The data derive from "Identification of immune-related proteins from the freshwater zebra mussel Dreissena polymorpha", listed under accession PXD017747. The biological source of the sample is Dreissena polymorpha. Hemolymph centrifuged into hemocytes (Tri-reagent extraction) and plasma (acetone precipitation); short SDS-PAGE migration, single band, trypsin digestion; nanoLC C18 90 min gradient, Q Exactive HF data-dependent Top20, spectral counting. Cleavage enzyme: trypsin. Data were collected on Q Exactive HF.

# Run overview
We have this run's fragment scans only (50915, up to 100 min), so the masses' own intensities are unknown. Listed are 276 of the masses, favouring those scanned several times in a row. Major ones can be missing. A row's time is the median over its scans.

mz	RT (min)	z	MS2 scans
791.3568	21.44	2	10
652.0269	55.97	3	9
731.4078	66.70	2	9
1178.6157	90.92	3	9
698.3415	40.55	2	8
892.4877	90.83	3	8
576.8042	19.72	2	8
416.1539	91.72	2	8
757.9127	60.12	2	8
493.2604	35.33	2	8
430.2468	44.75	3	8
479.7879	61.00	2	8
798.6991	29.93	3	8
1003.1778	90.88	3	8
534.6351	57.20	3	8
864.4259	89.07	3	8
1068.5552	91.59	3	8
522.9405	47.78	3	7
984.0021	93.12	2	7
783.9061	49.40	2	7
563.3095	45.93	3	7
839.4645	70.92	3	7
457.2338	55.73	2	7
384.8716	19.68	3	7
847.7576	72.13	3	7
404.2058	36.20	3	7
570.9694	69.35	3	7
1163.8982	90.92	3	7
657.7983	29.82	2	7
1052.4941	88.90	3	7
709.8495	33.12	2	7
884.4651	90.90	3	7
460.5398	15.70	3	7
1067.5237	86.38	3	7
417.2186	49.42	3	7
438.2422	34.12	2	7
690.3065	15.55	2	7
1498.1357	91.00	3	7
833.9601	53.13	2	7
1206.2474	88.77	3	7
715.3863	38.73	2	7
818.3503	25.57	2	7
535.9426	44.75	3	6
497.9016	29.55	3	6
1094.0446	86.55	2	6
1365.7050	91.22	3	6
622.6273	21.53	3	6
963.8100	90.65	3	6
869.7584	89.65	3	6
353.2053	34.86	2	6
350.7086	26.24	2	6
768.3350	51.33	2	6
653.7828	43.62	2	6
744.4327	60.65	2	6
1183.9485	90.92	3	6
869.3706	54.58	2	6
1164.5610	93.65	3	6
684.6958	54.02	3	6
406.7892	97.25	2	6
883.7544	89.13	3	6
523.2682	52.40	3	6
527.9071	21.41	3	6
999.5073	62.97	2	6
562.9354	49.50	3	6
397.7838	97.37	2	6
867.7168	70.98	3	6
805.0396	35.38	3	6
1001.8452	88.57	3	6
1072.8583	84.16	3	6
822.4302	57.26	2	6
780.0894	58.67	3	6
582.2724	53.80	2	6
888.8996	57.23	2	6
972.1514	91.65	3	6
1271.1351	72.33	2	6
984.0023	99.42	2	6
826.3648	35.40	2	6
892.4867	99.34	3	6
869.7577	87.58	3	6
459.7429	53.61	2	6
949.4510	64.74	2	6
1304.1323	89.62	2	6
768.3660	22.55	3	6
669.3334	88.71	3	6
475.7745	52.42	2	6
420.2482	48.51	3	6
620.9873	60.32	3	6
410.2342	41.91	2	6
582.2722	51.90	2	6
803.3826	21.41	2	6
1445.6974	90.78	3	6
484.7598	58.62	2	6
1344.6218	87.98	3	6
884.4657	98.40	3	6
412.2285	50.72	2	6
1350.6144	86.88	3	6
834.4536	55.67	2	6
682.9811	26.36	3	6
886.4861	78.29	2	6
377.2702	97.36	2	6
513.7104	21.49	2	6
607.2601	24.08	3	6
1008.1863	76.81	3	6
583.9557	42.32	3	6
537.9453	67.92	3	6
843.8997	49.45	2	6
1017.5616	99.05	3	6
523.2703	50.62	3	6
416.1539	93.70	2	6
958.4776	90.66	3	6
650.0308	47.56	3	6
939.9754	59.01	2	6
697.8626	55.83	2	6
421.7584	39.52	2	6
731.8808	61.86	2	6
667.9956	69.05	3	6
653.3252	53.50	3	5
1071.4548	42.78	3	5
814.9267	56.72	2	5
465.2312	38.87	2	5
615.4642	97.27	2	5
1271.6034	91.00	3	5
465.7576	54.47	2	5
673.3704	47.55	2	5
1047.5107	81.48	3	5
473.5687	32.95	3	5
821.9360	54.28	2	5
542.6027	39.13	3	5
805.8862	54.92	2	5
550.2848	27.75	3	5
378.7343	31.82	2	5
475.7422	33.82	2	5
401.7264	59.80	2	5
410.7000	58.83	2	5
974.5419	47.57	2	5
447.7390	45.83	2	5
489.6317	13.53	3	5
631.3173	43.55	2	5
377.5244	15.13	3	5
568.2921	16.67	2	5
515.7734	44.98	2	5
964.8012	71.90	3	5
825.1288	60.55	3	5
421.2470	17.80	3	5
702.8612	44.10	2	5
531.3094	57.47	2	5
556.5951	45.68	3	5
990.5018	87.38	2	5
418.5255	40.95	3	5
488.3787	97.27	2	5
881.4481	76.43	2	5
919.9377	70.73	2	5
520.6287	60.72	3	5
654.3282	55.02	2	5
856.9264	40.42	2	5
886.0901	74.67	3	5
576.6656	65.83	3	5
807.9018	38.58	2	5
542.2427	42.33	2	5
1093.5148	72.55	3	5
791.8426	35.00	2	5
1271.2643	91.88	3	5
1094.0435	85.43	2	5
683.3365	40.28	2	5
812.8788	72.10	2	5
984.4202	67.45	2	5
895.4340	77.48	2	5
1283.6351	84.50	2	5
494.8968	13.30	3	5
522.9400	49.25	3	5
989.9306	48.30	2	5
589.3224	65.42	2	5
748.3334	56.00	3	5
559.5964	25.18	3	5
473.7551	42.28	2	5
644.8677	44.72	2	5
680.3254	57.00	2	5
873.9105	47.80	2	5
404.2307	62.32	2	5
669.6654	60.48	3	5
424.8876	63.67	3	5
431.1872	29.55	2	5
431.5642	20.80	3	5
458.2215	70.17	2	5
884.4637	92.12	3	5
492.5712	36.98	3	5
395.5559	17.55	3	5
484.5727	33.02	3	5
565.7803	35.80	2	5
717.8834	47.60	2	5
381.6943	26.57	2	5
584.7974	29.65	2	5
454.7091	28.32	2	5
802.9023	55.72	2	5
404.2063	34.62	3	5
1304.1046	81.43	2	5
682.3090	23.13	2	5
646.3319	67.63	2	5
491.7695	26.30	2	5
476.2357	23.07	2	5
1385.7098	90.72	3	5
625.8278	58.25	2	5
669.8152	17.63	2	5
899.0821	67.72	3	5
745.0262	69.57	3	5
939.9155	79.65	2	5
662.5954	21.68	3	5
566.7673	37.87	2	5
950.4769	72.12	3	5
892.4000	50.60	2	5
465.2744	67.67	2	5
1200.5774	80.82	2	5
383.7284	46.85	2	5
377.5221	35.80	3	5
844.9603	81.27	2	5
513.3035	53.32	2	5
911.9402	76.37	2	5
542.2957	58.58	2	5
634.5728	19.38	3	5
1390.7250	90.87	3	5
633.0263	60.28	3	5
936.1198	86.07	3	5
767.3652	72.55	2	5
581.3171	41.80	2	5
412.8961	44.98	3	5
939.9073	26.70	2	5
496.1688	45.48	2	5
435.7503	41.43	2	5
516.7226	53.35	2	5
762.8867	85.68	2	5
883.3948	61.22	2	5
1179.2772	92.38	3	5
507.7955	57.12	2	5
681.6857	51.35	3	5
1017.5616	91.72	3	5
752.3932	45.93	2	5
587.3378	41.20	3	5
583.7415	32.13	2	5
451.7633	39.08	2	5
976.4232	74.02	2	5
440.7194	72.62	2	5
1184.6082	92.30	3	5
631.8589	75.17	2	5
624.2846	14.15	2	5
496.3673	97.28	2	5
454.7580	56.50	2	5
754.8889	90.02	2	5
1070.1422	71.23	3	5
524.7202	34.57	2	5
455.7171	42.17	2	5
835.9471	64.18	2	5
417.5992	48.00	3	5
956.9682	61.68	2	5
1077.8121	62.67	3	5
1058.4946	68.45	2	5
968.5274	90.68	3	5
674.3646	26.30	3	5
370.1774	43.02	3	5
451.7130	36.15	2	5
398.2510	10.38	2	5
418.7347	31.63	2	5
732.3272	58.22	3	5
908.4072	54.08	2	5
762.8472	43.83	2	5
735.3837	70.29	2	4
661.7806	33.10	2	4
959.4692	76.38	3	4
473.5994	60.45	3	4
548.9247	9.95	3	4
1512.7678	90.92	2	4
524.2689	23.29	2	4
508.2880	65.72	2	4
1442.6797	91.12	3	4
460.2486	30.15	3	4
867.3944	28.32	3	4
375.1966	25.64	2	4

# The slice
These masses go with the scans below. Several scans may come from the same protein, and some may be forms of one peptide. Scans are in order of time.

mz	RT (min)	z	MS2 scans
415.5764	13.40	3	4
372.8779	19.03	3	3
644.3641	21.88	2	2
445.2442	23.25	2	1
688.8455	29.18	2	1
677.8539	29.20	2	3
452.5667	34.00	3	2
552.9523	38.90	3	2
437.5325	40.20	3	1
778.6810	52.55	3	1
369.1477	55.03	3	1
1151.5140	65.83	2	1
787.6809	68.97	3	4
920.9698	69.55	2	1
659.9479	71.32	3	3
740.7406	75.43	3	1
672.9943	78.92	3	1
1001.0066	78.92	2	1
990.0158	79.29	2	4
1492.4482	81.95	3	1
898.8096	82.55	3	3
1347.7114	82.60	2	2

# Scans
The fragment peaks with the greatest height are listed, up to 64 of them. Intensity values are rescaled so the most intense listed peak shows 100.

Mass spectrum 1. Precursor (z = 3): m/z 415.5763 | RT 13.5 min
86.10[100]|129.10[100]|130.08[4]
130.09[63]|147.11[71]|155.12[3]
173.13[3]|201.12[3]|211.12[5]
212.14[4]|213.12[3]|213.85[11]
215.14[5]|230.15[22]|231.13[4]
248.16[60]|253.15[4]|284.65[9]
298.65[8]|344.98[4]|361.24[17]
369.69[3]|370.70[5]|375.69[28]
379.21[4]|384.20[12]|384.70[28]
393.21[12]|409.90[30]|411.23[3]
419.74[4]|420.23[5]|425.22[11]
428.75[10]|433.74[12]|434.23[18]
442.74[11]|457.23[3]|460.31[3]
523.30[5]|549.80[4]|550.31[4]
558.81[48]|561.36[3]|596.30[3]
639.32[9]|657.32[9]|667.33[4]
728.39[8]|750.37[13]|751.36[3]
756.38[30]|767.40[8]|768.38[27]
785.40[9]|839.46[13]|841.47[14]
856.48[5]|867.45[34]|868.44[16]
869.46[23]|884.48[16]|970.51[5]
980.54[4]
Hits:
  KARPC(cam)ATVITK, almost certain
Protein: Alpha-2-macroglobulin (DPMN_107739, A0A9D4K7I7)
Peak labels: 86.10 = immonium L/I | 129.10 = y1-H2O | 130.09 = y1-NH3 | 147.11 = y1 | 173.13 = internal TV-CO | 201.12 = internal TV | 215.14 = internal IT | 230.15 = y2-H2O | 231.13 = y2-NH3 | 248.16 = y2 | 298.65 = b5-NH3(2+) | 361.24 = y3 | 384.20 = b7-H2O(2+) | 384.70 = b7-NH3(2+) | 393.21 = b7(2+) | 409.90 = precursor-NH3(3+) | 433.74 = b8-H2O(2+) | 434.23 = b8-NH3(2+) | 442.74 = b8(2+) | 460.31 = y4 | 523.30 = y9(2+) | 549.80 = b10(2+) | 550.31 = b10(2+)+i | 558.81 = y10(2+) | 561.36 = y5 | 596.30 = b5-NH3 | 667.33 = b6-NH3 | 767.40 = b7-H2O | 768.38 = b7-NH3 | 785.40 = b7 | 856.48 = a8 | 867.45 = b8-NH3 | 884.48 = b8 | 980.54 = b9-NH3

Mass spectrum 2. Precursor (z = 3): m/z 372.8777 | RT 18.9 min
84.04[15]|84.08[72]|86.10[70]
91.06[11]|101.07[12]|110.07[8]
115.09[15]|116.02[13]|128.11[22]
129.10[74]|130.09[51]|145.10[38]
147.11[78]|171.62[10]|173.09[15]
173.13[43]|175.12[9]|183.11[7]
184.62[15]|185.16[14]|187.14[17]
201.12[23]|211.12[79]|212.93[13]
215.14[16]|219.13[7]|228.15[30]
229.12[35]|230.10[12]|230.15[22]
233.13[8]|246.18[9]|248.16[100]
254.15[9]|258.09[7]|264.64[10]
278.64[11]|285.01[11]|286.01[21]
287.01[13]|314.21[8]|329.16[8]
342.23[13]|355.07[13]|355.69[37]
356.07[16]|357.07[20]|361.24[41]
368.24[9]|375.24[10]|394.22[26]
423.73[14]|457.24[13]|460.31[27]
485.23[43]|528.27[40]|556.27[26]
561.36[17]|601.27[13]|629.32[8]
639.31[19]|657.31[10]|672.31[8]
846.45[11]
Compared with scan 1, this peptide measures about 128.10 Da lighter. Recurring here: that scan's y1, y2, y3, y4 and y5. Moved by the same mass, divided by the ion's charge: scan 1's b7 to 657.31 (b6 here), b7(2+) to 329.16 (b6(2+) here).
Hits:
  ARPC(cam)ATVITK, almost certain
Protein: Alpha-2-macroglobulin (DPMN_107739, A0A9D4K7I7)
Peak labels: 84.08 = immonium K-NH3 | 86.10 = immonium L/I | 129.10 = y1-H2O | 130.09 = y1-NH3 | 145.10 = internal AT-CO | 147.11 = y1 | 173.09 = internal AT | 173.13 = internal TV-CO | 183.11 = internal TV-H2O | 187.14 = internal IT-CO | 201.12 = internal TV | 211.12 = b2-NH3 | 215.14 = internal IT | 228.15 = b2 | 230.10 = internal PC(cam)-CO | 230.15 = y2-H2O | 248.16 = y2 | 258.09 = internal PC(cam) | 278.64 = b5(2+) | 314.21 = internal TVI | 329.16 = b6(2+) | 361.24 = y3 | 457.24 = a4 | 460.31 = y4 | 485.23 = b4 | 528.27 = a5 | 556.27 = b5 | 561.36 = y5 | 629.32 = a6 | 639.31 = b6-H2O | 657.31 = b6

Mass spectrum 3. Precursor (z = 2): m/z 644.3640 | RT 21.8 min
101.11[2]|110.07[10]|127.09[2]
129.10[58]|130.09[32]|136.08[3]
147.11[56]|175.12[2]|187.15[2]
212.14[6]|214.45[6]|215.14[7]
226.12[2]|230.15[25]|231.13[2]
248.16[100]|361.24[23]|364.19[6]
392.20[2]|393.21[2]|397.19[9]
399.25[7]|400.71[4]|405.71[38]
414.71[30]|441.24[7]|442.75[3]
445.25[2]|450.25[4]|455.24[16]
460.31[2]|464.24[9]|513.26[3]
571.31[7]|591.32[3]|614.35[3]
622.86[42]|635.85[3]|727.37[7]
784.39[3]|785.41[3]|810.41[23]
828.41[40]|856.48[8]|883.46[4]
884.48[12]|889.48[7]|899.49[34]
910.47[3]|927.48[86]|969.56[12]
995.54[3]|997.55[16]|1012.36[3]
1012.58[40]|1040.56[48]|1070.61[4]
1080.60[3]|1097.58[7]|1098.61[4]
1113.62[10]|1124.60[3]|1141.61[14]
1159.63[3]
Relative to scan 1, this peptide measures about 43.01 Da heavier. Recurring here: that scan's y1, y2, y3 and y4. Shifted by that mass, divided by the ion's charge: that scan's b7 to 828.41, b7(2+) to 414.71, b8 to 927.48, b8(2+) to 464.24, b10(2+) to 571.31.
Hits:
  K(carb)ARPC(cam)ATVITK, highly likely
Protein: Alpha-2-macroglobulin (DPMN_107739, A0A9D4K7I7)
Peak labels: 101.11 = immonium K | 129.10 = y1-H2O | 130.09 = y1-NH3 | 147.11 = y1 | 187.15 = internal IT-CO | 215.14 = internal IT | 226.12 = b2-NH3 | 230.15 = y2-H2O | 231.13 = y2-NH3 | 248.16 = y2 | 361.24 = y3 | 364.19 = b6(2+) | 399.25 = b3 | 405.71 = b7-H2O(2+) | 414.71 = b7(2+) | 445.25 = y8(2+) | 455.24 = b8-H2O(2+) | 460.31 = y4 | 464.24 = b8(2+) | 571.31 = b10(2+) | 635.85 = precursor-NH3(2+) | 727.37 = b6 | 810.41 = b7-H2O | 828.41 = b7 | 889.48 = y8 | 899.49 = a8 | 927.48 = b8 | 1012.58 = a9 | 1040.56 = b9 | 1098.61 = y10-H2O | 1113.62 = a10 | 1124.60 = b10-NH3 | 1141.61 = b10

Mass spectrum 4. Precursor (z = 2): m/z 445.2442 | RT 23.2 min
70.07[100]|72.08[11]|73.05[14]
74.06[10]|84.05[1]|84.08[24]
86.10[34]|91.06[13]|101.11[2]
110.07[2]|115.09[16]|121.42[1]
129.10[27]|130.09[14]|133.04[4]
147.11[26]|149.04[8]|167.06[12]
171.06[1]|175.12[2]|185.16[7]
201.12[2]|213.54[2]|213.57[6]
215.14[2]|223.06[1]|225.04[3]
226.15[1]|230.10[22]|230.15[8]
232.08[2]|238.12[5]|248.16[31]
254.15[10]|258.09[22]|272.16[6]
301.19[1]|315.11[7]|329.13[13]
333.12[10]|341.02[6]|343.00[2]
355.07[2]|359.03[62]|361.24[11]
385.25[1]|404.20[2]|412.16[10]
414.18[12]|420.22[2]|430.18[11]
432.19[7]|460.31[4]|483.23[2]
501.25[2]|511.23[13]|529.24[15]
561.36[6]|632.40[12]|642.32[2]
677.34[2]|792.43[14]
Compared with scan 2, this peptide measures about 227.14 Da lighter. The peaks in common include that scan's y1, y2, y3, y4 and y5. Moved by the same mass: scan 2's b4 to 258.09 (b2 here), b5 to 329.13 (b3 here), b6 to 430.18 (b4 here).
Hits:
  PC(cam)ATVITK, almost certain
Protein: Alpha-2-macroglobulin (DPMN_107739, A0A9D4K7I7)
Peak labels: 70.07 = immonium P | 72.08 = immonium V | 74.06 = immonium T | 84.08 = immonium K-NH3 | 86.10 = immonium L/I | 101.11 = immonium K | 129.10 = y1-H2O | 130.09 = y1-NH3 | 133.04 = immonium C(cam) | 147.11 = y1 | 201.12 = internal TV | 215.14 = internal IT | 230.10 = a2 | 230.15 = y2-H2O | 232.08 = internal C(cam)A | 248.16 = y2 | 254.15 = internal ATV-H2O | 258.09 = b2 | 272.16 = internal ATV | 315.11 = internal C(cam)AT-H2O | 329.13 = b3 | 333.12 = internal C(cam)AT | 361.24 = y3 | 385.25 = internal ATVI | 412.16 = b4-H2O | 430.18 = b4 | 432.19 = internal C(cam)ATV | 460.31 = y4 | 501.25 = a5 | 511.23 = b5-H2O | 529.24 = b5 | 561.36 = y5 | 632.40 = y6 | 642.32 = b6 | 792.43 = y7

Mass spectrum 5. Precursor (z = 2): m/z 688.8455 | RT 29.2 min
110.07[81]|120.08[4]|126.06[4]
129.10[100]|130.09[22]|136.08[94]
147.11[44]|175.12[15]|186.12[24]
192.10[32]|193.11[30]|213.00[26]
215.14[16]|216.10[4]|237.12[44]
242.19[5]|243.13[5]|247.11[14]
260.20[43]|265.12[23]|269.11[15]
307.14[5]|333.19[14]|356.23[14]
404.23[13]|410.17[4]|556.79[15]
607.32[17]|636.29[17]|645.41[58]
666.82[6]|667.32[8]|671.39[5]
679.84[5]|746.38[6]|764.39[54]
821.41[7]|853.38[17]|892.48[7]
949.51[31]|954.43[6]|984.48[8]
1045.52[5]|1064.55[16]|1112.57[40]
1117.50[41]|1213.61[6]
Hits:
  YTYGKPVNGDLK with a sodium ion in place of a proton (+21.982 Da) (unlocalised), highly likely
Protein: Alpha-2-macroglobulin (DPMN_107739, A0A9D4K7I7)
Peak labels: 129.10 = y1-H2O | 130.09 = y1-NH3 | 136.08 = immonium Y | 147.11 = y1 | 186.12 = internal GK | 237.12 = a2 | 242.19 = y2-H2O | 247.11 = b2-H2O | 260.20 = y2 | 265.12 = b2 | 410.17 = b3-H2O | 556.79 = y10(2+) | 607.32 = y11(2+) | 679.84 = precursor-H2O(2+) | 746.38 = y7-H2O | 764.39 = y7 | 892.48 = y8 | 949.51 = y9 | 1112.57 = y10 | 1117.50 = b10 | 1213.61 = y11

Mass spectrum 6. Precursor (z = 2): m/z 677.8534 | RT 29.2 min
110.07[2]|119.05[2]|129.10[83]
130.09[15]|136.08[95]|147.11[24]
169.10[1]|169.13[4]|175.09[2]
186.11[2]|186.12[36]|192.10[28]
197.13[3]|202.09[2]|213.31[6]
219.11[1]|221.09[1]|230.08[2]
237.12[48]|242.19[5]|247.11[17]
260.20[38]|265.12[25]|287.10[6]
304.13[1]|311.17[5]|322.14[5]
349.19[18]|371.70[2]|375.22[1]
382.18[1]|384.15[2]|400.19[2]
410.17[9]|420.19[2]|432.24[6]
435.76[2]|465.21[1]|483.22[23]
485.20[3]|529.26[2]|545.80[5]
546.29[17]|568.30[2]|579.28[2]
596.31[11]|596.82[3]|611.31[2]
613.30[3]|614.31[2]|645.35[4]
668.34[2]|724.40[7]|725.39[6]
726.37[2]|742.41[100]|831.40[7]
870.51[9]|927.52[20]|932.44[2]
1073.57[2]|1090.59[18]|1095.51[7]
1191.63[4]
Relative to scan 5, this peptide measures about 21.98 Da lighter. Recurring here: that scan's b2, y1 and y2. Moved by the same mass: scan 5's b10 to 1095.51, y7 to 742.41, y8 to 870.51, y9 to 927.52, y10 to 1090.59.
Hits:
  YTYGKPVNGDLK, almost certain
Protein: Alpha-2-macroglobulin (DPMN_107739, A0A9D4K7I7)
Peak labels: 129.10 = y1-H2O | 130.09 = y1-NH3 | 136.08 = immonium Y | 147.11 = y1 | 169.13 = internal PV-CO | 186.12 = internal GK | 197.13 = internal PV | 221.09 = internal YG | 237.12 = a2 | 242.19 = y2-H2O | 247.11 = b2-H2O | 260.20 = y2 | 265.12 = b2 | 287.10 = internal NGD | 304.13 = internal TYG-H2O | 311.17 = internal PVN | 322.14 = internal TYG | 349.19 = internal YGK | 371.70 = y7(2+) | 375.22 = y3 | 400.19 = a3 | 410.17 = b3-H2O | 432.24 = y4 | 435.76 = y8(2+) | 483.22 = internal PVNGD | 485.20 = b4 | 529.26 = y5-NH3 | 545.80 = y10(2+) | 546.29 = y5 | 596.31 = y11(2+) | 613.30 = b5 | 645.35 = y6 | 724.40 = y7-H2O | 725.39 = y7-NH3 | 742.41 = y7 | 870.51 = y8 | 927.52 = y9 | 1073.57 = y10-NH3 | 1090.59 = y10 | 1095.51 = b10 | 1191.63 = y11

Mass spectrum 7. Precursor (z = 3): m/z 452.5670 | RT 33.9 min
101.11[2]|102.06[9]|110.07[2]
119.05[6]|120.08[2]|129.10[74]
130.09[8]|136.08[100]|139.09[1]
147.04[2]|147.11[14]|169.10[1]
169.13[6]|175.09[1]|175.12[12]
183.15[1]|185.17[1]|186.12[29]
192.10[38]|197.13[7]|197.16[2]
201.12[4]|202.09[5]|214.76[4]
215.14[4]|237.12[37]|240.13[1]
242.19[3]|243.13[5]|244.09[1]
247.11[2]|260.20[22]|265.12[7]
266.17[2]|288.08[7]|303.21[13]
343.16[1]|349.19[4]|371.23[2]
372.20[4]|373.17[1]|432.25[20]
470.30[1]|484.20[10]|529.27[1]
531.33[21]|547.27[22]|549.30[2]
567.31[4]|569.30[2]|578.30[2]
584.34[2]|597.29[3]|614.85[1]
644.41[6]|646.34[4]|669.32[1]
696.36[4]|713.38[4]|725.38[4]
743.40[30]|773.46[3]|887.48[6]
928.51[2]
Relative to scan 6, this peptide measures about 0.99 Da heavier. The peaks in common include scan 6's b2, y1 and y2. Shifted by that mass, divided by the ion's charge: that scan's y5 to 547.27, y6 to 646.34, y7 to 743.40, y7(2+) to 372.20, y9 to 928.51.
Hits:
  YTYGKPVN(deam)GDLK, almost certain
Protein: Alpha-2-macroglobulin (DPMN_107739, A0A9D4K7I7)
Peak labels: 101.11 = immonium K | 129.10 = y1-H2O | 130.09 = y1-NH3 | 136.08 = immonium Y | 147.11 = y1 | 169.13 = internal PV-CO | 186.12 = internal GK | 197.13 = internal PV | 237.12 = a2 | 242.19 = y2-H2O | 247.11 = b2-H2O | 260.20 = y2 | 265.12 = b2 | 288.08 = internal N(deam)GD | 349.19 = internal YGK | 372.20 = y7(2+) | 484.20 = internal PVN(deam)GD | 547.27 = y5 | 597.29 = internal PVN(deam)GDL | 646.34 = y6 | 725.38 = y7-H2O | 743.40 = y7 | 928.51 = y9

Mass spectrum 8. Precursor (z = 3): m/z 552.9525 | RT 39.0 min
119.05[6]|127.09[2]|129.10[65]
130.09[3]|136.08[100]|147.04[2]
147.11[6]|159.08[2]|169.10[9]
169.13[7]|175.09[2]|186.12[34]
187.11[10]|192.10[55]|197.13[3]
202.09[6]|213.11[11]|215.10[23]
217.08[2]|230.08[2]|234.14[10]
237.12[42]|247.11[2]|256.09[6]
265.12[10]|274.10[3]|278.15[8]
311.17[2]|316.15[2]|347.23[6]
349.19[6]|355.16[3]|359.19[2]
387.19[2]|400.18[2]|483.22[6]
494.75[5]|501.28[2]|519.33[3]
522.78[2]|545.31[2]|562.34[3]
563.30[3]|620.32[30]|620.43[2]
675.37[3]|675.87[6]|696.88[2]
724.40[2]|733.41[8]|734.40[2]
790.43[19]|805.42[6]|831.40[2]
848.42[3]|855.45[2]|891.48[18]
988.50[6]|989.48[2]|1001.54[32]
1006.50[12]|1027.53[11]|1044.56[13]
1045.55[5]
Against scan 6, the neutral mass is about 302.14 Da heavier. Recurring here: that scan's b2 and y1. Shifted by that mass, divided by the ion's charge: scan 6's y2 to 562.34 (y4 here), y4 to 734.40 (y6 here), y5 to 848.42 (y7 here), y7 to 1044.56 (y9 here), y7(2+) to 522.78 (y9(2+) here).
Hits:
  YTYGKPVNGDLK(carb)MK, more likely than not
Protein: Alpha-2-macroglobulin (DPMN_107739, A0A9D4K7I7), if the peptide is right
Peak labels: 129.10 = y1-H2O | 130.09 = y1-NH3 | 136.08 = immonium Y | 147.11 = y1 | 237.12 = a2 | 247.11 = b2-H2O | 265.12 = b2 | 278.15 = y2 | 311.17 = internal PVN | 349.19 = internal YGK | 400.18 = a3 | 483.22 = internal PVNGD | 522.78 = y9(2+) | 545.31 = y4-NH3 | 562.34 = y4 | 696.88 = y12(2+) | 734.40 = y6 | 831.40 = y7-NH3 | 848.42 = y7 | 1027.53 = y9-NH3 | 1044.56 = y9

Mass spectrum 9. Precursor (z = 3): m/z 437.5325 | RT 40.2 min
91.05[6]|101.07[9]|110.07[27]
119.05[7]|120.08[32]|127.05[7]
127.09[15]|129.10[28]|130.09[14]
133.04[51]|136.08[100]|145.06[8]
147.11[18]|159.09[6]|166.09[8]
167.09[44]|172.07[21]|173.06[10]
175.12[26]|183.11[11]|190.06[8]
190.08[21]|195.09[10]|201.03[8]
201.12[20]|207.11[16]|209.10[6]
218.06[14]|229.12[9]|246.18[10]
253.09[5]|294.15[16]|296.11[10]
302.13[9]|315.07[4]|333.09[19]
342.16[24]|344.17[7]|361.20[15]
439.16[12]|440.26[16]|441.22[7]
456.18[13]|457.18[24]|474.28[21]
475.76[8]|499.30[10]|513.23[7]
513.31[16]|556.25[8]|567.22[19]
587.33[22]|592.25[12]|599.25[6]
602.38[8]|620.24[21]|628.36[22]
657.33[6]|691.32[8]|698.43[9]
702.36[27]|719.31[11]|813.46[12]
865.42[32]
Hits:
  IDGC(cam)YDFH(cam)VK, highly likely
Protein: Alpha-2-macroglobulin (DPMN_107739, A0A9D4K7I7)
Peak labels: 110.07 = immonium H | 120.08 = immonium F | 129.10 = y1-H2O | 130.09 = y1-NH3 | 133.04 = immonium C(cam) | 136.08 = immonium Y | 147.11 = y1 | 201.12 = a2 | 229.12 = b2 | 246.18 = y2 | 333.09 = internal DGC(cam) | 440.26 = y3 | 441.22 = internal FH(cam)V | 457.18 = internal DFH(cam) | 513.23 = y7(2+) | 556.25 = internal DFH(cam)V | 587.33 = y4 | 599.25 = y9(2+) | 620.24 = internal YDFH(cam) | 702.36 = y5 | 865.42 = y6

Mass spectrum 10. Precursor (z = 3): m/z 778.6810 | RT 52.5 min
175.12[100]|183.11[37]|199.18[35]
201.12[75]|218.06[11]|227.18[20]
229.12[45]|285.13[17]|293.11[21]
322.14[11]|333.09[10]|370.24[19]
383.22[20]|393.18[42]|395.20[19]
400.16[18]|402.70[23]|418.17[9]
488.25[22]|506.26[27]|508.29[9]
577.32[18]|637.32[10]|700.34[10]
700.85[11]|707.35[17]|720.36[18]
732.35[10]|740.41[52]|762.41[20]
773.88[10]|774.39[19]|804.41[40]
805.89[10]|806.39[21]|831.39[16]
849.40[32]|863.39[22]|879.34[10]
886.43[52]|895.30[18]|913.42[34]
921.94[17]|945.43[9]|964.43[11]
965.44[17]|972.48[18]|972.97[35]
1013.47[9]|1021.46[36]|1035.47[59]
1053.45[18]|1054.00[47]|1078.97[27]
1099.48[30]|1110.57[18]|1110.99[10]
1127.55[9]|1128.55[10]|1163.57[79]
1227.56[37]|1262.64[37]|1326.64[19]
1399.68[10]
Hits:
  IDGC(cam)YDFHVKADEM(diox)ELGFR, highly likely
Protein: Alpha-2-macroglobulin (DPMN_107739, A0A9D4K7I7)
Peak labels: 175.12 = y1 | 201.12 = a2 | 229.12 = b2 | 333.09 = internal DGC(cam) | 400.16 = internal DFH | 732.35 = y12(2+) | 805.89 = y13(2+) | 863.39 = y14(2+) | 913.42 = y7 | 1053.45 = y17(2+) | 1099.48 = y9 | 1110.99 = y18(2+) | 1227.56 = y10 | 1326.64 = y11

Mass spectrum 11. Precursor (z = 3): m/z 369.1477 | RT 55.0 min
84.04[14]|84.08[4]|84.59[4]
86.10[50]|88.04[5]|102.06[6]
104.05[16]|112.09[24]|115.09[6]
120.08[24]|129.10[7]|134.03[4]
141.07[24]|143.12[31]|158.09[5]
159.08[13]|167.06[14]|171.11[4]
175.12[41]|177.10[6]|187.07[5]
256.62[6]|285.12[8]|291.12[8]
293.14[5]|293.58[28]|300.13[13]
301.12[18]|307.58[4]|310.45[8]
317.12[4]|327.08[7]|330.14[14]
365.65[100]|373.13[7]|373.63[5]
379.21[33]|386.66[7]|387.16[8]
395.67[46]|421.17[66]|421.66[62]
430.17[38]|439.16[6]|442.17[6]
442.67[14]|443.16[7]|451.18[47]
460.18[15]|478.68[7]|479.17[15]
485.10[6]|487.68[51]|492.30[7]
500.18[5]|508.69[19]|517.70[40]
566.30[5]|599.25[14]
Hits:
  ADEMELGFR and a calcium ion in place of two protons (+37.947 Da), position not fixed by the fragments, highly likely
Protein: Alpha-2-macroglobulin (DPMN_107739, A0A9D4K7I7)
Peak labels: 84.04 = immonium E-H2O | 86.10 = immonium L/I | 88.04 = immonium D | 102.06 = immonium E | 104.05 = immonium M | 112.09 = immonium R-NH3 | 120.08 = immonium F | 158.09 = y1-NH3 | 159.08 = a2 | 175.12 = y1 | 187.07 = b2 | 330.14 = y5(2+) | 379.21 = y3 | 386.66 = y6-H2O(2+) | 395.67 = y6(2+) | 451.18 = y7-H2O(2+) | 460.18 = y7(2+) | 492.30 = y4 | 508.69 = y8-H2O(2+) | 517.70 = y8(2+)

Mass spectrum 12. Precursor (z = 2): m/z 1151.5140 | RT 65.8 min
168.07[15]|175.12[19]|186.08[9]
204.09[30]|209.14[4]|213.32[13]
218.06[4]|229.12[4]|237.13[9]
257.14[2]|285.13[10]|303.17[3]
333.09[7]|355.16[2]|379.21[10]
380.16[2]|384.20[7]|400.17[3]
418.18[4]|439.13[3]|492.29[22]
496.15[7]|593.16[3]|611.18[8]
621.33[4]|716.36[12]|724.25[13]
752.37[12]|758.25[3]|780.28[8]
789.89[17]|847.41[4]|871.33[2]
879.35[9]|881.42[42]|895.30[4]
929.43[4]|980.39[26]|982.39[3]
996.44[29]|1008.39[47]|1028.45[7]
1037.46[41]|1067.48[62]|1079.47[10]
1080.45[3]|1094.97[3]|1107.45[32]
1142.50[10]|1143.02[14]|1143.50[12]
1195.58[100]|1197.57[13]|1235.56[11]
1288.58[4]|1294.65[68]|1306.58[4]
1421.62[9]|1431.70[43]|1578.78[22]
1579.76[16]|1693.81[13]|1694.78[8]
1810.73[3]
Relative to scan 10, the neutral mass is about 32.01 Da lighter. The peaks in common include scan 10's b2 and y1. Moved by the same mass, divided by the ion's charge: that scan's y7 to 881.42, y9 to 1067.48, y10 to 1195.58, y11 to 1294.65, y12(2+) to 716.36.
Hits:
  IDGC(cam)YDFHVKADEMELGFR, almost certain
Protein: Alpha-2-macroglobulin (DPMN_107739, A0A9D4K7I7)
Peak labels: 175.12 = y1 | 209.14 = internal HV-CO | 218.06 = internal GC(cam) | 229.12 = b2 | 237.13 = internal HV | 257.14 = internal FH-CO | 285.13 = internal FH | 333.09 = internal DGC(cam) | 379.21 = y3 | 384.20 = internal FHV | 439.13 = internal C(cam)YD | 492.29 = y4 | 496.15 = internal DGC(cam)Y | 621.33 = y5 | 716.36 = y12(2+) | 724.25 = b6 | 752.37 = y6 | 789.89 = y13(2+) | 847.41 = y14(2+) | 871.33 = b7 | 881.42 = y7 | 980.39 = a8 | 996.44 = y8 | 1008.39 = b8 | 1028.45 = y17-H2O(2+) | 1037.46 = y17(2+) | 1067.48 = y9 | 1094.97 = y18(2+) | 1107.45 = b9 | 1142.50 = precursor-H2O(2+) | 1143.02 = precursor-NH3(2+) | 1195.58 = y10 | 1235.56 = b10 | 1288.58 = b11-H2O | 1294.65 = y11 | 1306.58 = b11 | 1421.62 = b12 | 1431.70 = y12 | 1578.78 = y13 | 1693.81 = y14 | 1810.73 = b15

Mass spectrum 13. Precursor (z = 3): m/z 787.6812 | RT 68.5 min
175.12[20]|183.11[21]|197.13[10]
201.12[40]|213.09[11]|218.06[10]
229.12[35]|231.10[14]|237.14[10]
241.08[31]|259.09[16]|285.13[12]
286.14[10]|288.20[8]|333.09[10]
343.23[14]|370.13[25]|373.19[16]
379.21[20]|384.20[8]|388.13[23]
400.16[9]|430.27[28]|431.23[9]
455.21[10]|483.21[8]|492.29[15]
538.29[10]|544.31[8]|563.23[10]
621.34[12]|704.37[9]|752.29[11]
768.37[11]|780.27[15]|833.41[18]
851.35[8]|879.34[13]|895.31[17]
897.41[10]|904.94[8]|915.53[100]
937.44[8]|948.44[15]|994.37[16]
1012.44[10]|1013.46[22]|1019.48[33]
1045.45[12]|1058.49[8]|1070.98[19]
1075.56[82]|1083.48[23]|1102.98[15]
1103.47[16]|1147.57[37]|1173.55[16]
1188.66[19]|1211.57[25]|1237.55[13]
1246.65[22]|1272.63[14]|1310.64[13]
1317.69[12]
Hits: no reliable match

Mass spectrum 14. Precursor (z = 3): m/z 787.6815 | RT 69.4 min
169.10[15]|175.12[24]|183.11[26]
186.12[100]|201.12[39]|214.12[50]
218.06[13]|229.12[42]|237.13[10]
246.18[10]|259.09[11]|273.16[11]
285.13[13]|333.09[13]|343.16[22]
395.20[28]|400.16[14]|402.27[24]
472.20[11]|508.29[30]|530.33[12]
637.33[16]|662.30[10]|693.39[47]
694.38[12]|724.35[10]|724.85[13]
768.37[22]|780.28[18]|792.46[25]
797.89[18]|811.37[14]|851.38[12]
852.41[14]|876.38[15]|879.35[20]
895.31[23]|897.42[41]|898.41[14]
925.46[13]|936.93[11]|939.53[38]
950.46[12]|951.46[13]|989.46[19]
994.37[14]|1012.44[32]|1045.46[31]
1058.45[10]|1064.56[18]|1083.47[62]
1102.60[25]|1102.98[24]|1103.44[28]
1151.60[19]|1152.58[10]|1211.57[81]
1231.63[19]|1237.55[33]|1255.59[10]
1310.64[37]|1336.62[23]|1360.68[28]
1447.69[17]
Hits: not identified

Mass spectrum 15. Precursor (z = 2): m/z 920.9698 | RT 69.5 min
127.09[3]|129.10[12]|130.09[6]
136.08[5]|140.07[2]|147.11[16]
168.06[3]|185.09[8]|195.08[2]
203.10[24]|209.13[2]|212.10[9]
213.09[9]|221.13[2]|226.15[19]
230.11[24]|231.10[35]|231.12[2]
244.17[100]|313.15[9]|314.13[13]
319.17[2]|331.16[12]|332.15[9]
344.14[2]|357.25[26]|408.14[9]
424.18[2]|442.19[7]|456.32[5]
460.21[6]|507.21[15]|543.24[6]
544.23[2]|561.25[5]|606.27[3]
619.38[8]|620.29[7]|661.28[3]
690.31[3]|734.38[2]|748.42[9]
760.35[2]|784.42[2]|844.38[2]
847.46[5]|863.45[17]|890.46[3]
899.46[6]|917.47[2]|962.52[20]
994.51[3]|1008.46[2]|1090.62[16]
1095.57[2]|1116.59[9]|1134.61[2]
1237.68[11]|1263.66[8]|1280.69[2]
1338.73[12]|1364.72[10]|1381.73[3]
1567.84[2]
Hits:
  TETQTFK(carb)VDEYVLPK, highly likely
Protein: Alpha-2-macroglobulin (DPMN_107739, A0A9D4K7I7)
Peak labels: 129.10 = y1-H2O | 130.09 = y1-NH3 | 136.08 = immonium Y | 147.11 = y1 | 203.10 = a2 | 212.10 = internal TQ-H2O | 213.09 = b2-H2O | 226.15 = y2-H2O | 230.11 = internal TQ | 231.10 = b2 | 231.12 = internal TQ+i | 244.17 = y2 | 313.15 = internal TQT-H2O | 314.13 = b3-H2O | 319.17 = internal FK(carb) | 331.16 = internal TQT | 332.15 = b3 | 344.14 = internal VDE | 357.25 = y3 | 408.14 = internal DEY | 442.19 = b4-H2O | 456.32 = y4 | 460.21 = b4 | 507.21 = internal VDEY | 543.24 = b5-H2O | 561.25 = b5 | 619.38 = y5 | 690.31 = b6-H2O | 748.42 = y6 | 863.45 = y7 | 962.52 = y8 | 1116.59 = y9-NH3 | 1263.66 = y10-NH3 | 1280.69 = y10 | 1364.72 = y11-NH3 | 1381.73 = y11

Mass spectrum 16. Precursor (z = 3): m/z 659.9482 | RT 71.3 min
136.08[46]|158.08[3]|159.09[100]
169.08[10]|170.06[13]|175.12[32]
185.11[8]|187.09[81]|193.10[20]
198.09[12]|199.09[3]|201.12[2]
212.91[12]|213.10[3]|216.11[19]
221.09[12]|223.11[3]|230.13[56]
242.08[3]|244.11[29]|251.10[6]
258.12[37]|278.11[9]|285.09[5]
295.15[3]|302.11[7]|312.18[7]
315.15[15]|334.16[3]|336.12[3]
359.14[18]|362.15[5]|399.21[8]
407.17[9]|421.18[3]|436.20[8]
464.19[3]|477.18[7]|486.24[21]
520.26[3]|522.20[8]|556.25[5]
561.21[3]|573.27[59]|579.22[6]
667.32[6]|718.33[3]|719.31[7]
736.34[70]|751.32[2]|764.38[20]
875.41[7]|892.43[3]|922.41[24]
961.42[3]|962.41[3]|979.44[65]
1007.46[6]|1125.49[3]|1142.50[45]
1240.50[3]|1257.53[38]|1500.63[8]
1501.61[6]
Hits:
  AWGYGWDYGWYSSSHR, almost certain
Protein: Alpha-2-macroglobulin (DPMN_107739, A0A9D4K7I7)
Peak labels: 136.08 = immonium Y | 159.09 = immonium W | 175.12 = y1 | 193.10 = internal GY-CO | 216.11 = internal WG-CO | 221.09 = internal GY | 223.11 = internal YS-CO | 230.13 = a2 | 244.11 = internal WG | 251.10 = internal YS | 258.12 = b2 | 278.11 = internal GYG | 295.15 = y2-NH3 | 302.11 = internal WD | 312.18 = y2 | 315.15 = b3 | 336.12 = internal DYG | 359.14 = internal GWD | 399.21 = y3 | 407.17 = internal WGY | 464.19 = internal WGYG | 486.24 = y4 | 522.20 = internal YGWD | 556.25 = y5-NH3 | 573.27 = y5 | 718.33 = y6-H2O | 719.31 = y6-NH3 | 736.34 = y6 | 922.41 = y7 | 961.42 = y8-H2O | 962.41 = y8-NH3 | 979.44 = y8 | 1142.50 = y9 | 1240.50 = y10-NH3 | 1257.53 = y10 | 1500.63 = y12

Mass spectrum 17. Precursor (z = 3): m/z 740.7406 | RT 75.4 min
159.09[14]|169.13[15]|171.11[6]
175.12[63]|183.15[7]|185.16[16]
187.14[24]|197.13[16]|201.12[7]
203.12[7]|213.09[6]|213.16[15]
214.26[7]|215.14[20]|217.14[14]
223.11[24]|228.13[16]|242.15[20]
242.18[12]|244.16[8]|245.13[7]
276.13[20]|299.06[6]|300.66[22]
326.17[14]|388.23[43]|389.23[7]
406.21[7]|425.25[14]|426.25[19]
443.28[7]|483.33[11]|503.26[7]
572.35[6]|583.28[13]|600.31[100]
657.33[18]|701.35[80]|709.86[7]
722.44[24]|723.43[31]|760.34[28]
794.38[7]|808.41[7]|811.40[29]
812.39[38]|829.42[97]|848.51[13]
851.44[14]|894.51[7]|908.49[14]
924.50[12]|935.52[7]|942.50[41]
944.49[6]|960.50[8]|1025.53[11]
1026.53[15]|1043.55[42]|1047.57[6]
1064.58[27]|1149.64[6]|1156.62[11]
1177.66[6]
Hits:
  LKAAVFAFSEITIQTPDNVR, almost certain
Protein: Alpha-2-macroglobulin (DPMN_107739, A0A9D4K7I7)
Peak labels: 171.11 = internal AV | 175.12 = y1 | 187.14 = internal IT-CO | 197.13 = internal IT-H2O | 213.09 = internal PD | 215.14 = internal IT | 242.15 = internal IQ | 242.18 = b2 | 300.66 = y5(2+) | 388.23 = y3 | 406.21 = y7-H2O(2+) | 483.33 = b5 | 503.26 = y4 | 583.28 = y5-NH3 | 600.31 = y5 | 701.35 = y6 | 811.40 = y7-H2O | 812.39 = y7-NH3 | 829.42 = y7 | 848.51 = b8 | 908.49 = b17-NH3(2+) | 924.50 = y8-H2O | 935.52 = b9 | 942.50 = y8 | 1025.53 = y9-H2O | 1026.53 = y9-NH3 | 1043.55 = y9 | 1047.57 = b10-NH3 | 1064.58 = b10 | 1156.62 = y10 | 1177.66 = b11

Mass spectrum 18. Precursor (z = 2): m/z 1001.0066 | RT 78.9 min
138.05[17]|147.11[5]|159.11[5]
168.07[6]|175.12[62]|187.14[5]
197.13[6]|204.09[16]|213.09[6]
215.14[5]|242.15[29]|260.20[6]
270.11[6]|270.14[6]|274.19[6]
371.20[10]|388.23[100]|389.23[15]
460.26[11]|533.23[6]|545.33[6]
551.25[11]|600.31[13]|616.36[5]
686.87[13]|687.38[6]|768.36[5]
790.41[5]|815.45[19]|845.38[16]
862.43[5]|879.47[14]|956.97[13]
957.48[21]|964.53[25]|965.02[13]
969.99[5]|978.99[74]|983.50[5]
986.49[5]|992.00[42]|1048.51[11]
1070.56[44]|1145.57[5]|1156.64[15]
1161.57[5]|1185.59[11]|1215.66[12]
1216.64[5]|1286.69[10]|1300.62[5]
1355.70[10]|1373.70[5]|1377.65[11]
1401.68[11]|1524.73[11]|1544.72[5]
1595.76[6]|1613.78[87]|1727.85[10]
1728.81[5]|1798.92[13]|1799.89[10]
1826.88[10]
Hits:
  AAVFAFSEITIQTPDNVR with a sodium ion in place of a proton (+21.982 Da) (unlocalised), about even
Protein: Alpha-2-macroglobulin (DPMN_107739, A0A9D4K7I7), if the peptide is right
Peak labels: 175.12 = y1 | 187.14 = internal IT-CO | 197.13 = internal IT-H2O | 213.09 = internal PD | 215.14 = internal IT | 242.15 = b3 | 274.19 = y2 | 388.23 = y3 | 460.26 = b5 | 600.31 = y5 | 845.38 = b8 | 956.97 = y17-NH3(2+) | 957.48 = y17-NH3(2+)+i | 992.00 = precursor-H2O(2+) | 1156.64 = y10 | 1524.73 = y13-NH3 | 1595.76 = b15-H2O | 1613.78 = b15 | 1826.88 = b17

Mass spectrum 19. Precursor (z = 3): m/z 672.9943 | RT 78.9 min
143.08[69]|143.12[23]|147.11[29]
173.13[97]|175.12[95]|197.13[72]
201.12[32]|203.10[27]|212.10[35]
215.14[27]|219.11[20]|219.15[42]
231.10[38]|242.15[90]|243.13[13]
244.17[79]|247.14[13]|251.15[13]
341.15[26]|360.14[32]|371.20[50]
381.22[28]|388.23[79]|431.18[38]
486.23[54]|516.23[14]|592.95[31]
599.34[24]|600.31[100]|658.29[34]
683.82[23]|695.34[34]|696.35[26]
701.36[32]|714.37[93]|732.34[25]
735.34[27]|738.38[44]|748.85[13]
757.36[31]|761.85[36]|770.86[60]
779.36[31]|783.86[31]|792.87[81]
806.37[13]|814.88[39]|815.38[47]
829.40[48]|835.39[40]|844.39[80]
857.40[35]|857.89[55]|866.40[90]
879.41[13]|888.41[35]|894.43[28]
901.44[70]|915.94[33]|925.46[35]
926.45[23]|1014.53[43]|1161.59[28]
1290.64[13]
Against scan 17, this peptide measures about 203.24 Da lighter. Shared peaks include scan 17's y1, y3, y5, y6 and y7.
Hits:
  AAVFAFSEITIQTPDNVR and a calcium ion in place of two protons (+37.947 Da), position not fixed by the fragments, highly likely
Protein: Alpha-2-macroglobulin (DPMN_107739, A0A9D4K7I7)
Peak labels: 143.08 = b2 | 175.12 = y1 | 242.15 = b3 | 371.20 = b4-H2O | 388.23 = y3 | 486.23 = y4-NH3 | 600.31 = y5 | 701.36 = y6 | 770.86 = y13-NH3(2+) | 779.36 = y13(2+) | 806.37 = y14-NH3(2+) | 814.88 = y14(2+) | 815.38 = y14(2+)+i | 829.40 = y7 | 879.41 = y15-H2O(2+) | 888.41 = y15(2+) | 925.46 = y8-NH3

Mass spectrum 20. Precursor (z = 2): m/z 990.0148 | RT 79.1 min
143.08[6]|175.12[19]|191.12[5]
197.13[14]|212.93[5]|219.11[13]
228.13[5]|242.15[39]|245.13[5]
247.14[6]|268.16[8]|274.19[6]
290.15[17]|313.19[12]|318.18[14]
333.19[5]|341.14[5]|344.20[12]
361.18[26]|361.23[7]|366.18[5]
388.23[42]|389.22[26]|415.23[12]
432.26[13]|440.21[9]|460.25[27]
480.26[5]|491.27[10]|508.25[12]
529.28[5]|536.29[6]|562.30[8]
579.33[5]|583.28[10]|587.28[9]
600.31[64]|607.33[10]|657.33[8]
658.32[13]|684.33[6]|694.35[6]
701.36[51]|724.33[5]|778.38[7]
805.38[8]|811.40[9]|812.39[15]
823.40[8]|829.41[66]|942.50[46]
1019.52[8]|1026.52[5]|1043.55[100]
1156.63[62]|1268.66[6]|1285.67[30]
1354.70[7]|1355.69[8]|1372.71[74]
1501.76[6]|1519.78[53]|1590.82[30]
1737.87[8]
Against scan 19, this peptide measures about 37.95 Da lighter. Shared peaks include scan 19's b2, b3, y1, y3, y5, y6 and y7.
Hits:
  AAVFAFSEITIQTPDNVR, almost certain
Protein: Alpha-2-macroglobulin (DPMN_107739, A0A9D4K7I7)
Peak labels: 143.08 = b2 | 175.12 = y1 | 191.12 = internal FA-CO | 219.11 = internal FA | 242.15 = b3 | 247.14 = internal VF | 274.19 = y2 | 318.18 = internal AVF | 361.23 = a4 | 366.18 = internal FAF | 388.23 = y3 | 389.22 = b4 | 432.26 = a5 | 460.25 = b5 | 579.33 = a6 | 583.28 = y5-NH3 | 600.31 = y5 | 607.33 = b6 | 684.33 = y6-NH3 | 694.35 = b7 | 701.36 = y6 | 805.38 = b8-H2O | 811.40 = y7-H2O | 812.39 = y7-NH3 | 823.40 = b8 | 829.41 = y7 | 942.50 = y8 | 1019.52 = b10-H2O | 1026.52 = y9-NH3 | 1043.55 = y9 | 1156.63 = y10 | 1285.67 = y11 | 1354.70 = y12-H2O | 1355.69 = y12-NH3 | 1372.71 = y12 | 1501.76 = y13-H2O | 1519.78 = y13 | 1590.82 = y14 | 1737.87 = y15

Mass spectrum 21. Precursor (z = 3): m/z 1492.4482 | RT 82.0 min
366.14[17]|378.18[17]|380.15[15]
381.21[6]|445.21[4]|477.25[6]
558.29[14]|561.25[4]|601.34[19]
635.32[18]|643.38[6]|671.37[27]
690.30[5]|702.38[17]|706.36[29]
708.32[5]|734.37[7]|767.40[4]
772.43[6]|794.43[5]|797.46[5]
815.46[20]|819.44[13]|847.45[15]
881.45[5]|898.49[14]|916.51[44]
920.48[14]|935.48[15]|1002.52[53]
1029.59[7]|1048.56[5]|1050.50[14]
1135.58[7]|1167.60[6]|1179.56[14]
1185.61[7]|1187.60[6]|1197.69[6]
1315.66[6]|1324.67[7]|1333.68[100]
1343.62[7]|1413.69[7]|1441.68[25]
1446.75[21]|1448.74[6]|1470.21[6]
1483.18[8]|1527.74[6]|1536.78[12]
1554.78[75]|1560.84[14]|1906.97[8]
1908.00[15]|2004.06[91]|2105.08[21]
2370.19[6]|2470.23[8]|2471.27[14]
Hits:
  TETQTFKVDEYVLPKFEVTITPPSYLLPTSQTIAGTVC(cam)AK with an M+2 precursor, almost certain
Protein: Alpha-2-macroglobulin (DPMN_107739, A0A9D4K7I7)
Peak labels: 378.18 = y3 | 445.21 = internal PPSY | 477.25 = y4 | 558.29 = internal PPSYL | 561.25 = b5 | 601.34 = internal PKFEV | 635.32 = y6 | 671.37 = internal PPSYLL | 690.30 = b6-H2O | 702.38 = internal PKFEVT | 706.36 = y7 | 708.32 = b6 | 819.44 = y8 | 881.45 = b15-H2O(2+) | 920.48 = y9 | 935.48 = b8 | 1002.52 = y19(2+) | 1048.56 = y10 | 1050.50 = b9 | 1135.58 = y11 | 1179.56 = b10 | 1315.66 = y13-H2O | 1333.68 = y13 | 1413.69 = a12 | 1441.68 = b12 | 1446.75 = y14 | 1448.74 = b25-H2O(2+) | 1536.78 = b13-H2O | 1554.78 = b13 | 1906.97 = y18 | 2004.06 = y19 | 2105.08 = y20 | 2470.23 = b21

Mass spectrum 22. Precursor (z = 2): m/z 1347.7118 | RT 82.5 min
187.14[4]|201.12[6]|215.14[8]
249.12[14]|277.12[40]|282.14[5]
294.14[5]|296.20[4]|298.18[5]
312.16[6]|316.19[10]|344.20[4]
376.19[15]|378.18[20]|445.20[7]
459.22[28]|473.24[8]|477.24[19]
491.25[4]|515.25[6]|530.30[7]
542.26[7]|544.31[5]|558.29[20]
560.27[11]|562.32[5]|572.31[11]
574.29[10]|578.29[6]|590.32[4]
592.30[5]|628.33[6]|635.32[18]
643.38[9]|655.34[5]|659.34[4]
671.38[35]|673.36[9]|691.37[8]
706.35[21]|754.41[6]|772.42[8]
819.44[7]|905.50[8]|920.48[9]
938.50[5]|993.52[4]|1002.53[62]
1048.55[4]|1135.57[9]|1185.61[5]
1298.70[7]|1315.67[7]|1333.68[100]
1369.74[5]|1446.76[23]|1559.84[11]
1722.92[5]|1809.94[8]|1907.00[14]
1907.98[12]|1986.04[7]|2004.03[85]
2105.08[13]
Hits:
  FEVTITPPSYLLPTSQTIAGTVC(cam)AK, almost certain
Protein: Alpha-2-macroglobulin (DPMN_107739, A0A9D4K7I7)
Peak labels: 187.14 = internal TI-CO | 201.12 = y2-NH3 | 215.14 = internal TI | 249.12 = a2 | 277.12 = b2 | 282.14 = internal PPS | 298.18 = internal TIT-H2O | 316.19 = internal TIT | 376.19 = b3 | 378.18 = y3 | 459.22 = b4-H2O | 477.24 = b4 | 515.25 = internal PTSQT | 558.29 = internal PPSYL | 562.32 = a5 | 572.31 = b5-H2O | 578.29 = y5 | 590.32 = b5 | 628.33 = internal PTSQTI | 635.32 = y6 | 671.38 = internal PPSYLL | 673.36 = b6-H2O | 691.37 = b6 | 706.35 = y7 | 819.44 = y8 | 920.48 = y9 | 993.52 = y19-H2O(2+) | 1002.53 = y19(2+) | 1048.55 = y10 | 1135.57 = b10 | 1315.67 = y13-H2O | 1333.68 = y13 | 1446.76 = y14 | 1559.84 = b14 | 1722.92 = y16 | 1809.94 = y17 | 1907.00 = y18 | 1986.04 = y19-H2O | 2004.03 = y19 | 2105.08 = y20

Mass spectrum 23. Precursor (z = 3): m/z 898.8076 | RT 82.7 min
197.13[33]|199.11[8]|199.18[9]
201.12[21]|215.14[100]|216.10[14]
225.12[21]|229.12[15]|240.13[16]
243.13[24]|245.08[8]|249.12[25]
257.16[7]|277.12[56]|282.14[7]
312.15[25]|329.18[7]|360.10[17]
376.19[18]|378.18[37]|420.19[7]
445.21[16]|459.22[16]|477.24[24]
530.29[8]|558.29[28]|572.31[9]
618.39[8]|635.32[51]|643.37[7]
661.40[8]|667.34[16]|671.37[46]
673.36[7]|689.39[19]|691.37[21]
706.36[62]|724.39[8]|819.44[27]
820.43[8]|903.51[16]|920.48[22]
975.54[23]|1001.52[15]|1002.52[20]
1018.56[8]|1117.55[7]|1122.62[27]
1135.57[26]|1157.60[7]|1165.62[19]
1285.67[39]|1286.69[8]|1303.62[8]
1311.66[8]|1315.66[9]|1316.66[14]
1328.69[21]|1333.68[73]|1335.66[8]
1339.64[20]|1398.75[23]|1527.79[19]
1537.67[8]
The same neutral mass as scan 22, in a different charge state and at about the same time. Recurring here: scan 22's b10, y3, y6, y7, y8, y9, y13 and y19(2+).
Hits:
  FEVTITPPSYLLPTSQTIAGTVC(cam)AK, highly likely
Protein: Alpha-2-macroglobulin (DPMN_107739, A0A9D4K7I7)
Peak labels: 197.13 = internal TI-H2O | 199.11 = internal TP | 201.12 = y2-NH3 | 215.14 = internal TI | 216.10 = internal SQ | 229.12 = internal EV | 249.12 = a2 | 277.12 = b2 | 282.14 = internal PPS | 329.18 = internal AGTV | 376.19 = b3 | 378.18 = y3 | 445.21 = internal PPSY | 459.22 = b4-H2O | 477.24 = b4 | 558.29 = internal PPSYL | 572.31 = b5-H2O | 635.32 = y6 | 667.34 = y13(2+) | 671.37 = internal PPSYLL | 673.36 = b6-H2O | 691.37 = b6 | 706.36 = y7 | 819.44 = y8 | 920.48 = y9 | 1002.52 = y19(2+) | 1117.55 = b10-H2O | 1135.57 = b10 | 1315.66 = y13-H2O | 1316.66 = y13-NH3 | 1333.68 = y13

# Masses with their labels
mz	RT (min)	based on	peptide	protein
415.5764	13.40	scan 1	KARPC(cam)ATVITK	Alpha-2-macroglobulin (A0A9D4K7I7)
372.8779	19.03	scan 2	ARPC(cam)ATVITK	Alpha-2-macroglobulin (A0A9D4K7I7)
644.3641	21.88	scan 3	K(carb)ARPC(cam)ATVITK	Alpha-2-macroglobulin (A0A9D4K7I7)
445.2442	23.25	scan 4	PC(cam)ATVITK	Alpha-2-macroglobulin (A0A9D4K7I7)
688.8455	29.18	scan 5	YTYGKPVNGDLK + a sodium ion in place of a proton (+21.982 Da) (site open)	Alpha-2-macroglobulin (A0A9D4K7I7)
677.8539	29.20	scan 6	YTYGKPVNGDLK	Alpha-2-macroglobulin (A0A9D4K7I7)
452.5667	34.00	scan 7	YTYGKPVN(deam)GDLK	Alpha-2-macroglobulin (A0A9D4K7I7)
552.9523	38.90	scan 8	YTYGKPVNGDLK(carb)MK (uncertain)	Alpha-2-macroglobulin (A0A9D4K7I7), if the peptide is right
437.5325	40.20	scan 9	IDGC(cam)YDFH(cam)VK	Alpha-2-macroglobulin (A0A9D4K7I7)
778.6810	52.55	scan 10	IDGC(cam)YDFHVKADEM(diox)ELGFR	Alpha-2-macroglobulin (A0A9D4K7I7)
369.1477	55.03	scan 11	ADEMELGFR plus a calcium ion in place of two protons (+37.947 Da), site not determined	Alpha-2-macroglobulin (A0A9D4K7I7)
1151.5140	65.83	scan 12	IDGC(cam)YDFHVKADEMELGFR	Alpha-2-macroglobulin (A0A9D4K7I7)
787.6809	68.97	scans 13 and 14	unassigned	-
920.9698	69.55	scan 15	TETQTFK(carb)VDEYVLPK	Alpha-2-macroglobulin (A0A9D4K7I7)
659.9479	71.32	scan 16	AWGYGWDYGWYSSSHR	Alpha-2-macroglobulin (A0A9D4K7I7)
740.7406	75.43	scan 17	LKAAVFAFSEITIQTPDNVR	Alpha-2-macroglobulin (A0A9D4K7I7)
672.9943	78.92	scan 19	AAVFAFSEITIQTPDNVR and a calcium ion in place of two protons (+37.947 Da), position not fixed by the fragments	Alpha-2-macroglobulin (A0A9D4K7I7)
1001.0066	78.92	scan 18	AAVFAFSEITIQTPDNVR with a sodium ion in place of a proton (+21.982 Da) (unlocalised) (only a guess)	Alpha-2-macroglobulin (A0A9D4K7I7), if the peptide is right
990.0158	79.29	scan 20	AAVFAFSEITIQTPDNVR	Alpha-2-macroglobulin (A0A9D4K7I7)
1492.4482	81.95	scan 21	TETQTFKVDEYVLPKFEVTITPPSYLLPTSQTIAGTVC(cam)AK with an M+2 precursor	Alpha-2-macroglobulin (A0A9D4K7I7)
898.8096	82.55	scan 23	FEVTITPPSYLLPTSQTIAGTVC(cam)AK	Alpha-2-macroglobulin (A0A9D4K7I7)
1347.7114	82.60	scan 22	FEVTITPPSYLLPTSQTIAGTVC(cam)AK	Alpha-2-macroglobulin (A0A9D4K7I7)

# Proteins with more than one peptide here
- Scans 1, 2, 3, 4, 5, 6, 7, 9, 10, 11, 12, 15, 16, 17, 19, 20, 21, 22 and 23: 13 peptides of Alpha-2-macroglobulin (DPMN_107739, A0A9D4K7I7). These scans cover residues 174-193, 232-283 and 290-335 of its 1786 residues. Scans 8 and 18 may belong here too.